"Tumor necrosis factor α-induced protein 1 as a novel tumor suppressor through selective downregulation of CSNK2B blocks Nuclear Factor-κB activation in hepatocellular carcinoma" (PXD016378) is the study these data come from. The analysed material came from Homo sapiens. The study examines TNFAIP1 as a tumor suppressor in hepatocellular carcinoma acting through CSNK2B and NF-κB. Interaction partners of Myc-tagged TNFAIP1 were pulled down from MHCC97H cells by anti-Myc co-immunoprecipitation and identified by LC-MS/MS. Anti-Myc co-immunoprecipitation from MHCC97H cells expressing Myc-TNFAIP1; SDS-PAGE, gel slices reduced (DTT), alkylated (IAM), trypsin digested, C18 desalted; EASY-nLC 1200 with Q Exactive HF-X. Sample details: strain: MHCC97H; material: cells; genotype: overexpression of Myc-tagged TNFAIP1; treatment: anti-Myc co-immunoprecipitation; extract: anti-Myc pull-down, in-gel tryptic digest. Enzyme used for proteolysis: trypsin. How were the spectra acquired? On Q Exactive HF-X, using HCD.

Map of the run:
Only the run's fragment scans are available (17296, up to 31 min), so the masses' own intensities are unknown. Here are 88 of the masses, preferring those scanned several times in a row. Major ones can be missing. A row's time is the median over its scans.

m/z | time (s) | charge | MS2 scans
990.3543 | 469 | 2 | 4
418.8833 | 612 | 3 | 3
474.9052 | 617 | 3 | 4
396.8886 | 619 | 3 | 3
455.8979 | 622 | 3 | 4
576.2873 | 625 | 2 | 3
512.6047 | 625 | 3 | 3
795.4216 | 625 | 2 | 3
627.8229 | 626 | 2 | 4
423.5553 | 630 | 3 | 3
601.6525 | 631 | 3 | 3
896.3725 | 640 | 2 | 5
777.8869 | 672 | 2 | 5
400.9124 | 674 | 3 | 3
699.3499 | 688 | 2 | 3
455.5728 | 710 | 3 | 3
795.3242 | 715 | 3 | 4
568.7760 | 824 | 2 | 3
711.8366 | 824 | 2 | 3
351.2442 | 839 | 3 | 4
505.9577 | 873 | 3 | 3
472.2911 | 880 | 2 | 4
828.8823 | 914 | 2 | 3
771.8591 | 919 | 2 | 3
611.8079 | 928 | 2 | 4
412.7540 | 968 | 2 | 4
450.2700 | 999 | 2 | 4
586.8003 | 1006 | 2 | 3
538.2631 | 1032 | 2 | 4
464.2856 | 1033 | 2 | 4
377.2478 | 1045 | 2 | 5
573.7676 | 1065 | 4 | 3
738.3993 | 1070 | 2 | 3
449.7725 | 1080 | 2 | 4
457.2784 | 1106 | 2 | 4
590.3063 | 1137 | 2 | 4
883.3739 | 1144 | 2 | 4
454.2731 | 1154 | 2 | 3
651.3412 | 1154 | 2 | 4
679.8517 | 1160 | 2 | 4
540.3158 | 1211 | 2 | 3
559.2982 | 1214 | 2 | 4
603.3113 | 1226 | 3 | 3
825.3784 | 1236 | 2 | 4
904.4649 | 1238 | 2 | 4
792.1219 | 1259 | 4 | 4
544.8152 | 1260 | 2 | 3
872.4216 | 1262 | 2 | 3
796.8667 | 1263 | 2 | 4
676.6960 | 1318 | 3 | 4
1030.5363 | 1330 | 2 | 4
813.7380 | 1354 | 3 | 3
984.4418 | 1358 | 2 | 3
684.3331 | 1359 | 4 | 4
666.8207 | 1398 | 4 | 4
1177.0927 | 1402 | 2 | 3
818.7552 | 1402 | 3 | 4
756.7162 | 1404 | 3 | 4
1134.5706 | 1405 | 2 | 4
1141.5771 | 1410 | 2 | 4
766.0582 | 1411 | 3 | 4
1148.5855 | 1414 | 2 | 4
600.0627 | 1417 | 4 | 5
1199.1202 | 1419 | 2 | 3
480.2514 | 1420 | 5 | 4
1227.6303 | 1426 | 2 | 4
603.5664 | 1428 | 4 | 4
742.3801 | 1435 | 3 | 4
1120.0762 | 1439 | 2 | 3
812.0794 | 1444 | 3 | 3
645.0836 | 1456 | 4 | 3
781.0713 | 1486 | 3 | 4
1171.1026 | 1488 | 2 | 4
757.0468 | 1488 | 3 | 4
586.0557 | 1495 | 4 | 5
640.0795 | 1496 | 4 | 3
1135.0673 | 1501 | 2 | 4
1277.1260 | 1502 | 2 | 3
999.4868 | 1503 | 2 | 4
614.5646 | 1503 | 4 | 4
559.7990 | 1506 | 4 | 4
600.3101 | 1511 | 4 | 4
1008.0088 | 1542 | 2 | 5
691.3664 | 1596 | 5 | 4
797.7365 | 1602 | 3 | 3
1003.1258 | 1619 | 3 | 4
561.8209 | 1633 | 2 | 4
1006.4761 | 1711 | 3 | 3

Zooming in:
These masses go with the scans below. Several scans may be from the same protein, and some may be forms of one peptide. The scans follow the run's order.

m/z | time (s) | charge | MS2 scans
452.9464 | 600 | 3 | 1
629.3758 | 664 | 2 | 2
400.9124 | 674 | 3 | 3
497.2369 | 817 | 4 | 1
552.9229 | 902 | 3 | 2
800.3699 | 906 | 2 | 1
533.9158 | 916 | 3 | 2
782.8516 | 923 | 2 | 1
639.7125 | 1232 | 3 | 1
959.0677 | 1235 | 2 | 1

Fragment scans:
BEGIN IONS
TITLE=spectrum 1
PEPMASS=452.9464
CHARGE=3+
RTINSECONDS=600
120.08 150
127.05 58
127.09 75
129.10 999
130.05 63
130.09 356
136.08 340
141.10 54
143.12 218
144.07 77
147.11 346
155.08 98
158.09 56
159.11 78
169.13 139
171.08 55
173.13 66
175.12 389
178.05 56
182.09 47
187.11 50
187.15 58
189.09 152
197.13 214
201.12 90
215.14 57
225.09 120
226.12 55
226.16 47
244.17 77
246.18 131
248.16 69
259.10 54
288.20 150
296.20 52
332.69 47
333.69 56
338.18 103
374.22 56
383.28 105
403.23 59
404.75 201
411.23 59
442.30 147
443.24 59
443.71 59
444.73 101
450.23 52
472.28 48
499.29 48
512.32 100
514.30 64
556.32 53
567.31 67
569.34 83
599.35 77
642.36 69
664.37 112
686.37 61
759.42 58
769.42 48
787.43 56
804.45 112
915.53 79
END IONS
Peak identities:
147.11 → y1 +K
246.18 → y2 +V
173.13 → y3++ +V
442.30 → y4 +P
383.28 → b3 +RLI
512.32 → b4 +E
599.35 → b5 +S
787.43 → b7 +ST
915.53 → b8 +K
129.10 → y1-H2O
130.09 → y1-NH3
127.09 → b2-NH3++
769.42 → b7-H2O
296.20 → int. PVV
Interpretation: RLIESSTKPVVK (prob. 99%)
Source protein: BTB/POZ domain-containing adapter for CUL3-mediated RhoA degradation protein 2 (TNFAIP1, Q13829)

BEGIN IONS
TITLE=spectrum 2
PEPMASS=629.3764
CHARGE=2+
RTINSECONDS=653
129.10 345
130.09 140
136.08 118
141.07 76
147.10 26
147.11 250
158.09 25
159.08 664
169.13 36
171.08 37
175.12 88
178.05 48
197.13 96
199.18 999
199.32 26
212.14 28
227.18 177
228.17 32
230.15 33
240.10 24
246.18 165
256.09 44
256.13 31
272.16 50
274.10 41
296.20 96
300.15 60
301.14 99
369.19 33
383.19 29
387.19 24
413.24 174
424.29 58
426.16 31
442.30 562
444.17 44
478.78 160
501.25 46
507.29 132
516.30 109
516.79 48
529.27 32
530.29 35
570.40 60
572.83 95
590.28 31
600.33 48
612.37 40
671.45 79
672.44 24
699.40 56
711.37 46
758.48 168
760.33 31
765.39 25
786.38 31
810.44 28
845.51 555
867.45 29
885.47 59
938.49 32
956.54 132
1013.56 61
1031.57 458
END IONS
Compared with scan 1, the neutral mass is about 99.08 Da lighter. Recurring here: that scan's y1, y2 and y4. Shifted by that mass: that scan's b4 to 413.24 (b3 here).
Peak identities:
147.11 → y1 +K
246.18 → y2 +V
442.30 → y4 +PV
570.40 → y5 +K
671.45 → y6 +T
758.48 → y7 +S
845.51 → y8 +S
1031.57 → y9 +E(+57.02)
516.30 → y9++
572.83 → y10++ +I
227.18 → b2 +LI
413.24 → b3 +E(+57.02)
129.10 → y1-H2O
130.09 → y1-NH3
228.17 → y2-H2O
424.29 → y4-H2O
1013.56 → y9-H2O
507.29 → y9-H2O++
199.18 → a2
169.13 → int. PV-CO
197.13 → int. PV
212.14 → int. TK-H2O
230.15 → int. TK
256.09 → int. E(+57.02)S-H2O
272.16 → int. IE(+57.02)-CO
274.10 → int. E(+57.02)S
296.20 → int. PVV
300.15 → int. IE(+57.02)
387.19 → int. IE(+57.02)S
Interpretation: LIE(+57.02)SSTKPVVK (prob. 90%)
Source protein: BTB/POZ domain-containing adapter for CUL3-mediated RhoA degradation protein 2 (TNFAIP1, Q13829)

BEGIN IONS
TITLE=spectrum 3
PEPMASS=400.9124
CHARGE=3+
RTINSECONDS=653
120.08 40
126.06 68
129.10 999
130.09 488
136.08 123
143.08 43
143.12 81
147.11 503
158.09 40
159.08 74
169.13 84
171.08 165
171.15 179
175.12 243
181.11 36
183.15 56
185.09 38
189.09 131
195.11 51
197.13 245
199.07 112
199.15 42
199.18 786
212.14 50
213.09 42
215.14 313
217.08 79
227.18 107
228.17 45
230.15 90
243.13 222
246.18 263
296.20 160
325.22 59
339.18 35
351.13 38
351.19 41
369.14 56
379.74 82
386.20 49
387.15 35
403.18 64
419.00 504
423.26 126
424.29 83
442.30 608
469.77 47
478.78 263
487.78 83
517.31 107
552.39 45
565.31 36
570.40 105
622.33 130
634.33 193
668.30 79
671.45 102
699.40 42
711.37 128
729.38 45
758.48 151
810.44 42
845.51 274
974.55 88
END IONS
Relative to scan 2, this peptide measures about 57.02 Da lighter. Shared peaks include scan 2's b2, y1, y2, y4, y5, y6, y7 and y8. Shifted by that mass, divided by the ion's charge: that scan's y9 to 974.55, y9++ to 487.78.
Peak identities:
147.11 → y1 +K
246.18 → y2 +V
442.30 → y4 +PV
570.40 → y5 +K
671.45 → y6 +T
758.48 → y7 +S
379.74 → y7++
845.51 → y8 +S
423.26 → y8++
974.55 → y9 +E
487.78 → y9++
227.18 → b2 +LI
129.10 → y1-H2O
130.09 → y1-NH3
228.17 → y2-H2O
424.29 → y4-H2O
478.78 → y9-H2O++
469.77 → b9-NH3++
199.18 → a2
169.13 → int. PV-CO
171.08 → int. ST-H2O
171.15 → int. VV-CO
189.09 → int. ST
197.13 → int. PV
199.07 → int. ES-H2O
199.15 → int. VV
212.14 → int. TK-H2O
215.14 → int. IE-CO
217.08 → int. ES
230.15 → int. TK
243.13 → int. IE
296.20 → int. PVV
325.22 → int. KPV
Interpretation: LIESSTKPVVK (prob. 99%)
Source protein: BTB/POZ domain-containing adapter for CUL3-mediated RhoA degradation protein 2 (TNFAIP1, Q13829)

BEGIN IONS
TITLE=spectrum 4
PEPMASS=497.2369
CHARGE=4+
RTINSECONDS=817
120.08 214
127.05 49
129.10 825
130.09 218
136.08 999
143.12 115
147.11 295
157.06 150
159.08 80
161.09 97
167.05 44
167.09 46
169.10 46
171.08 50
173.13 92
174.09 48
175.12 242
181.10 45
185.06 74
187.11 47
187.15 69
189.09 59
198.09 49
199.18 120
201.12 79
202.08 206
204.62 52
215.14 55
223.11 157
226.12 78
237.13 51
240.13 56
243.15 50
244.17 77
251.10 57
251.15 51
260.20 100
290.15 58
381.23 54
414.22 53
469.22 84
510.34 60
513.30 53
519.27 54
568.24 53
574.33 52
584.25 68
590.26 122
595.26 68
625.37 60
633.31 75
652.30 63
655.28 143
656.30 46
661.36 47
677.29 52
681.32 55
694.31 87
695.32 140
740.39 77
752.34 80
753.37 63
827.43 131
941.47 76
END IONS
Peak identities:
147.11 → y1 +K
260.20 → y2 +L
187.15 → y3++ +L
510.34 → y4 +H
625.37 → y5 +D
740.39 → y6 +D
827.43 → y7 +S
414.22 → y7++
941.47 → y8 +N
202.08 → b2 +SN
694.31 → b6
129.10 → y1-H2O
130.09 → y1-NH3
681.32 → y12-H2O++
185.06 → b2-NH3
590.26 → b5-NH3
677.29 → b6-NH3
174.09 → a2
136.08 → imm. Y
Interpretation: SNNKYSYTSNSDDHLLK (prob. 99%)
Source protein: BTB/POZ domain-containing adapter for CUL3-mediated RhoA degradation protein 2 (TNFAIP1, Q13829)

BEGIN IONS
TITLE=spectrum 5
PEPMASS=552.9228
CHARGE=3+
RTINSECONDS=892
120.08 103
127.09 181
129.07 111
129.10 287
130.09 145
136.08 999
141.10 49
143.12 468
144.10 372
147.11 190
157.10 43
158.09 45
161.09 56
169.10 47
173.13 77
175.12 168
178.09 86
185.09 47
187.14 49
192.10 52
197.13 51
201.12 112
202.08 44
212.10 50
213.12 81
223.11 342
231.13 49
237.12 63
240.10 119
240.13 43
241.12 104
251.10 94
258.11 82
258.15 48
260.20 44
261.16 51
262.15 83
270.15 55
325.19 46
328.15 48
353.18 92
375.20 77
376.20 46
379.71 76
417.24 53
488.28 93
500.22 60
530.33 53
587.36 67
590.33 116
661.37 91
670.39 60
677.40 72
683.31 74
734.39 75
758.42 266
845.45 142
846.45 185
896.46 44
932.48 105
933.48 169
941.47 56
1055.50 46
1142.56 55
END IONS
Peak identities:
261.16 → y2 +KN
941.47 → y8
1055.50 → y9 +N
1142.56 → y10 +S
251.10 → b2 +YS
223.11 → a2
136.08 → imm. Y
Interpretation: YSYTSNSDDHLLKN (prob. 65%)
Source protein: BTB/POZ domain-containing adapter for CUL3-mediated RhoA degradation protein 2 (TNFAIP1, Q13829), if the peptide is right

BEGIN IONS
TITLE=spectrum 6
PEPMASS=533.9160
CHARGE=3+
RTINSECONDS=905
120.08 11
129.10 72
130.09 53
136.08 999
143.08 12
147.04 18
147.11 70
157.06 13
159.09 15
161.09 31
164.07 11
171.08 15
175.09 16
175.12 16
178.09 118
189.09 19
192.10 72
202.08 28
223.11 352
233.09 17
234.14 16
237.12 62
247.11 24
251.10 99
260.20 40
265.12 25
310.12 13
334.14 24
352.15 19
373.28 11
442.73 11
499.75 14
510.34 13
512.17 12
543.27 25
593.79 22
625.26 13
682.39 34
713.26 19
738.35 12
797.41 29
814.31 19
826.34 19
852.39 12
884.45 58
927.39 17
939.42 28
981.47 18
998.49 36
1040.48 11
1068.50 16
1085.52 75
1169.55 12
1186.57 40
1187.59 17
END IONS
Compared with scan 4, this peptide measures about 386.19 Da lighter. Recurring here: scan 4's y1, y2 and y4.
Peak identities:
147.11 → y1 +K
260.20 → y2 +L
373.28 → y3 +L
510.34 → y4 +H
682.39 → y5 +D(+57.02)
797.41 → y6 +D
884.45 → y7 +S
442.73 → y7++
998.49 → y8 +N
499.75 → y8++
1085.52 → y9 +S
543.27 → y9++
1186.57 → y10 +T
593.79 → y10++
251.10 → b2 +YS
129.10 → y1-H2O
130.09 → y1-NH3
981.47 → y8-NH3
1068.50 → y9-NH3
1169.55 → y10-NH3
233.09 → b2-H2O
223.11 → a2
161.09 → int. TS-CO
171.08 → int. TS-H2O
189.09 → int. TS
202.08 → int. SN
237.12 → int. YT-CO
247.11 → int. YT-H2O
265.12 → int. YT
310.12 → int. D(+57.02)H
334.14 → int. SYT-H2O
352.15 → int. SYT
512.17 → int. SDD(+57.02)H
136.08 → imm. Y
Interpretation: YSYTSNSDD(+57.02)HLLK (prob. 60%); alternatively YSYTSNSDDH(+57.02)LLK (prob. 10%)
The doubt is over which residue is modified.
Source protein: BTB/POZ domain-containing adapter for CUL3-mediated RhoA degradation protein 2 (TNFAIP1, Q13829), if the peptide is right

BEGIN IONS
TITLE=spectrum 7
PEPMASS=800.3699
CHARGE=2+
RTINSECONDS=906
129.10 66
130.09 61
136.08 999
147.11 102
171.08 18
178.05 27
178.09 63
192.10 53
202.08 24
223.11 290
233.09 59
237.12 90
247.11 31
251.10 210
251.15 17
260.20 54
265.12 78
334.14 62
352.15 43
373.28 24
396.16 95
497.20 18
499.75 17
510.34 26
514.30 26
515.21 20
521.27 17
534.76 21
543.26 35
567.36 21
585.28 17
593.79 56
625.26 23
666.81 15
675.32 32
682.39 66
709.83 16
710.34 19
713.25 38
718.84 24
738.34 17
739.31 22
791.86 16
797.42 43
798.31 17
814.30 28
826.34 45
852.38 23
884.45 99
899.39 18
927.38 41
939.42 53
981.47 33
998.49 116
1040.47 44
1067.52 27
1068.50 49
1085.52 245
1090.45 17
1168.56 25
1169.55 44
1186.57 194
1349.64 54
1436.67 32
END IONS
Peak identities:
147.11 → y1 +K
260.20 → y2 +L
373.28 → y3 +L
567.36 → y4 +H(+57.02)
682.39 → y5 +D
797.42 → y6 +D
884.45 → y7 +S
998.49 → y8 +N
499.75 → y8++
1085.52 → y9 +S
543.26 → y9++
1186.57 → y10 +T
593.79 → y10++
1349.64 → y11 +Y
675.32 → y11++
1436.67 → y12 +S
718.84 → y12++
251.10 → b2 +YS
515.21 → b4 +YT
129.10 → y1-H2O
130.09 → y1-NH3
981.47 → y8-NH3
1067.52 → y9-H2O
1068.50 → y9-NH3
534.76 → y9-NH3++
1168.56 → y10-H2O
1169.55 → y10-NH3
666.81 → y11-NH3++
709.83 → y12-H2O++
233.09 → b2-H2O
396.16 → b3-H2O
497.20 → b4-H2O
223.11 → a2
791.86 → precursor-NH3++
202.08 → int. SN
237.12 → int. YT-CO
247.11 → int. YT-H2O
265.12 → int. YT
334.14 → int. SYT-H2O
352.15 → int. SYT
136.08 → imm. Y
710.34 → y12-H2O++ iso1
Interpretation: YSYTSNSDDH(+57.02)LLK (prob. 40%); alternatively YSYTSNSDD(+57.02)HLLK (prob. 35%)
The doubt is over which residue is modified.
Source protein: BTB/POZ domain-containing adapter for CUL3-mediated RhoA degradation protein 2 (TNFAIP1, Q13829), if the peptide is right

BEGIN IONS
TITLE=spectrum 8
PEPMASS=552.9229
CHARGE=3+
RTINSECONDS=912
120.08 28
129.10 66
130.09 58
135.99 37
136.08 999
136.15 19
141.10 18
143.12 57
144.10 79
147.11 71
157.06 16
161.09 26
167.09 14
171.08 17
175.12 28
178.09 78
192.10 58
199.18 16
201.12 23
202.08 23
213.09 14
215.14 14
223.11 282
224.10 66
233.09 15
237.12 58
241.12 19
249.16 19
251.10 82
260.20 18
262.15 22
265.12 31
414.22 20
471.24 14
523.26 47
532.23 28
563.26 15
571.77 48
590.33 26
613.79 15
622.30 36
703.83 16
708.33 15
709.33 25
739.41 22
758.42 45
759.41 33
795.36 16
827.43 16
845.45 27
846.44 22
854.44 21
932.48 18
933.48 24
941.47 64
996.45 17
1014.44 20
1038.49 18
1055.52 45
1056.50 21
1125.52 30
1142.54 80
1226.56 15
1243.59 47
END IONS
Peak identities:
739.41 → y6
854.44 → y7 +D
941.47 → y8 +S
471.24 → y8++
1055.52 → y9 +N
1142.54 → y10 +S
571.77 → y10++
1243.59 → y11 +T
622.30 → y11++
703.83 → y12++ +Y
251.10 → b2 +YS
1038.49 → y9-NH3
1125.52 → y10-NH3
563.26 → y10-NH3++
1226.56 → y11-NH3
613.79 → y11-NH3++
233.09 → b2-H2O
223.11 → a2
202.08 → int. SN
237.12 → int. YT-CO
265.12 → int. YT
136.08 → imm. Y
Interpretation: YSYTSNSDDHLLKN (prob. 99%)
Source protein: BTB/POZ domain-containing adapter for CUL3-mediated RhoA degradation protein 2 (TNFAIP1, Q13829)

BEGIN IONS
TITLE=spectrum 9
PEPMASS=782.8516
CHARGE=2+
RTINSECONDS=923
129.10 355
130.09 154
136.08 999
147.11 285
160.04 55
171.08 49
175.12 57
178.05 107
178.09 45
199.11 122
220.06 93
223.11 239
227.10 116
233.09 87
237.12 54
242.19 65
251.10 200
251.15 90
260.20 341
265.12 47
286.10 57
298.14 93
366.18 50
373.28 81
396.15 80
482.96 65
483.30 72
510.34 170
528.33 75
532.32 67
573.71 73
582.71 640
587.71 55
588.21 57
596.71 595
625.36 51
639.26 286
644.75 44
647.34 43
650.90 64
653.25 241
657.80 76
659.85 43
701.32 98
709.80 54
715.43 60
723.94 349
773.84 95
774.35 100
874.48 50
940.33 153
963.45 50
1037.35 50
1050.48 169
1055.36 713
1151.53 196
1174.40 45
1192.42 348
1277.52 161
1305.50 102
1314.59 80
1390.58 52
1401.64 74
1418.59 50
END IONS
Against scan 8, this peptide measures about 92.06 Da lighter. The peaks in common include scan 8's b2. Shifted by that mass, divided by the ion's charge: that scan's y9 to 963.45 (y8 here), y10 to 1050.48 (y9 here), y11 to 1151.53 (y10 here), y12++ to 657.80 (y11++ here).
Peak identities:
147.11 → y1 +K
260.20 → y2 +L
373.28 → y3 +L
510.34 → y4 +H
625.36 → y5 +D
963.45 → y8 +NSD(+21.98)
1050.48 → y9 +S
1151.53 → y10 +T
1314.59 → y11 +Y
657.80 → y11++
1401.64 → y12 +S
701.32 → y12++
251.10 → b2 +YS
940.33 → b8
1055.36 → b9 +D
1192.42 → b10 +H
596.71 → b10++
1305.50 → b11 +L
653.25 → b11++
1418.59 → b12 +L
709.80 → b12++
129.10 → y1-H2O
130.09 → y1-NH3
242.19 → y2-H2O
233.09 → b2-H2O
396.15 → b3-H2O
1037.35 → b9-H2O
1174.40 → b10-H2O
587.71 → b10-H2O++
223.11 → a2
1390.58 → a12
773.84 → precursor-H2O++
237.12 → int. YT-CO
251.15 → int. HL
265.12 → int. YT
366.18 → int. DHL
136.08 → imm. Y
588.21 → b10-H2O++ iso1
774.35 → precursor-H2O++ iso1
Interpretation: YSYTSNSDDHLLK with a sodium ion in place of a proton (+21.982 Da) (unlocalised) (prob. 90%)
Source protein: BTB/POZ domain-containing adapter for CUL3-mediated RhoA degradation protein 2 (TNFAIP1, Q13829)

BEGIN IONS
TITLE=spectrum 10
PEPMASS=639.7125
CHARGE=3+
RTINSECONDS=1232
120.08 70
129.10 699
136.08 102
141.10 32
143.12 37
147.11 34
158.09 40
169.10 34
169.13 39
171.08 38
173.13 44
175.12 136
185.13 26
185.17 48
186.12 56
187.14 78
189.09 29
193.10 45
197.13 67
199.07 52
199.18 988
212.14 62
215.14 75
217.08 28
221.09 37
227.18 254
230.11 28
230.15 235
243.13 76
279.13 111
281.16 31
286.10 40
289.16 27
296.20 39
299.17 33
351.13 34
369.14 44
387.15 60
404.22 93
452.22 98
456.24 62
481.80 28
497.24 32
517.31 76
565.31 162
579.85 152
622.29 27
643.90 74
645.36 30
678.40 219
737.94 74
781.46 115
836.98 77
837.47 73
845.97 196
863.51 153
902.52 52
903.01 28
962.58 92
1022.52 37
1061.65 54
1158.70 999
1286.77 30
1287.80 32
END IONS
Relative to scan 2, the neutral mass is about 659.38 Da heavier. Recurring here: scan 2's b2. Shifted by that mass, divided by the ion's charge: scan 2's y9++ to 845.97 (y14++ here), y10++ to 902.52 (y15++ here).
Peak identities:
175.12 → y1 +R
289.16 → y2 +N
452.22 → y3 +Y
565.31 → y4 +L
678.40 → y5 +L
863.51 → y6 +K(+57.02)
962.58 → y7 +V
481.80 → y7++
1061.65 → y8 +V
1158.70 → y9 +P
579.85 → y9++
643.90 → y10++ +K
737.94 → y12++ +ST
781.46 → y13++ +S
845.97 → y14++ +E
902.52 → y15++ +I
227.18 → b2 +LI
158.09 → y1-NH3
836.98 → y14-H2O++
837.47 → y14-NH3++
199.18 → a2
169.13 → int. PV-CO
171.08 → int. ST-H2O
189.09 → int. ST
197.13 → int. PV
199.07 → int. ES-H2O
212.14 → int. TK-H2O
215.14 → int. IE-CO
217.08 → int. ES
230.15 → int. TK
243.13 → int. IE
296.20 → int. PVV
136.08 → imm. Y
Interpretation: LIESSTKPVVK(+57.02)LLYNR (prob. 75%)
Source protein: BTB/POZ domain-containing adapter for CUL3-mediated RhoA degradation protein 2 (TNFAIP1, Q13829), if the peptide is right

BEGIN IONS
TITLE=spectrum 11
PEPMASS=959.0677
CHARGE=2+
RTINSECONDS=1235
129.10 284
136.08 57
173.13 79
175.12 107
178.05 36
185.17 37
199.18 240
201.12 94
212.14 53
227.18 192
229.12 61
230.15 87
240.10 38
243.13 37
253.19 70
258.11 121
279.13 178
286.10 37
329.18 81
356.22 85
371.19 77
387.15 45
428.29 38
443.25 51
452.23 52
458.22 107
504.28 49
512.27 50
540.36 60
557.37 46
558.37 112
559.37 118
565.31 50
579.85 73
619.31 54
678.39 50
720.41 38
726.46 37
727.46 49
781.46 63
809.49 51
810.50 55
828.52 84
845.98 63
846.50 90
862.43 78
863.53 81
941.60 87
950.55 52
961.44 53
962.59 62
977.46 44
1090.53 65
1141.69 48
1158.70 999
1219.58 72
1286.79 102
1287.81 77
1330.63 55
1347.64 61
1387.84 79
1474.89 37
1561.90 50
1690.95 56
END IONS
Against scan 2, this peptide measures about 659.38 Da heavier. The peaks in common include scan 2's b2. Shifted by that mass, divided by the ion's charge: scan 2's y9 to 1690.95 (y14 here), y9++ to 845.98 (y14++ here).
Peak identities:
175.12 → y1 +R
452.23 → y3 +YN
565.31 → y4 +L
678.39 → y5 +L
962.59 → y7 +VK(+57.02)
1158.70 → y9 +PV
579.85 → y9++
1286.79 → y10 +K
1387.84 → y11 +T
1474.89 → y12 +S
1561.90 → y13 +S
781.46 → y13++
1690.95 → y14 +E
845.98 → y14++
227.18 → b2 +LI
356.22 → b3 +E
443.25 → b4 +S
1141.69 → y9-NH3
512.27 → b5-H2O
199.18 → a2
950.55 → precursor-NH3++
212.14 → int. TK-H2O
230.15 → int. TK
243.13 → int. IE
136.08 → imm. Y
Interpretation: LIESSTKPVVK(+57.02)LLYNR (prob. 75%)
Source protein: BTB/POZ domain-containing adapter for CUL3-mediated RhoA degradation protein 2 (TNFAIP1, Q13829), if the peptide is right

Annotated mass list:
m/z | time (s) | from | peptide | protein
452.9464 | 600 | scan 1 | RLIESSTKPVVK | TNFAIP1
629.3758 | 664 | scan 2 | LIE(+57.02)SSTKPVVK | TNFAIP1
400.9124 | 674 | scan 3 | LIESSTKPVVK | TNFAIP1
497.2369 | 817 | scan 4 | SNNKYSYTSNSDDHLLK | TNFAIP1
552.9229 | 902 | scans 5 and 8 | YSYTSNSDDHLLKN | TNFAIP1
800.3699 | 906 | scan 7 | YSYTSNSDDH(+57.02)LLK (only a guess) | TNFAIP1, if the peptide is right
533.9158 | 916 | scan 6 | YSYTSNSDD(+57.02)HLLK (uncertain) | TNFAIP1, if the peptide is right
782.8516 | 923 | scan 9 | YSYTSNSDDHLLK, carrying a sodium ion in place of a proton (+21.982 Da) at an undetermined site | TNFAIP1
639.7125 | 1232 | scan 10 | LIESSTKPVVK(+57.02)LLYNR (uncertain) | TNFAIP1, if the peptide is right
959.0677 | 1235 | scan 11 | LIESSTKPVVK(+57.02)LLYNR (uncertain) | TNFAIP1, if the peptide is right

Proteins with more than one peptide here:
- Scans 1, 2, 3, 4, 8 and 9: 5 peptides of BTB/POZ domain-containing adapter for CUL3-mediated RhoA degradation protein 2 (TNFAIP1, Q13829). These scans cover residues 148-159 and 165-182 of its 316 residues. Scans 5, 6, 7, 10 and 11 may belong here too.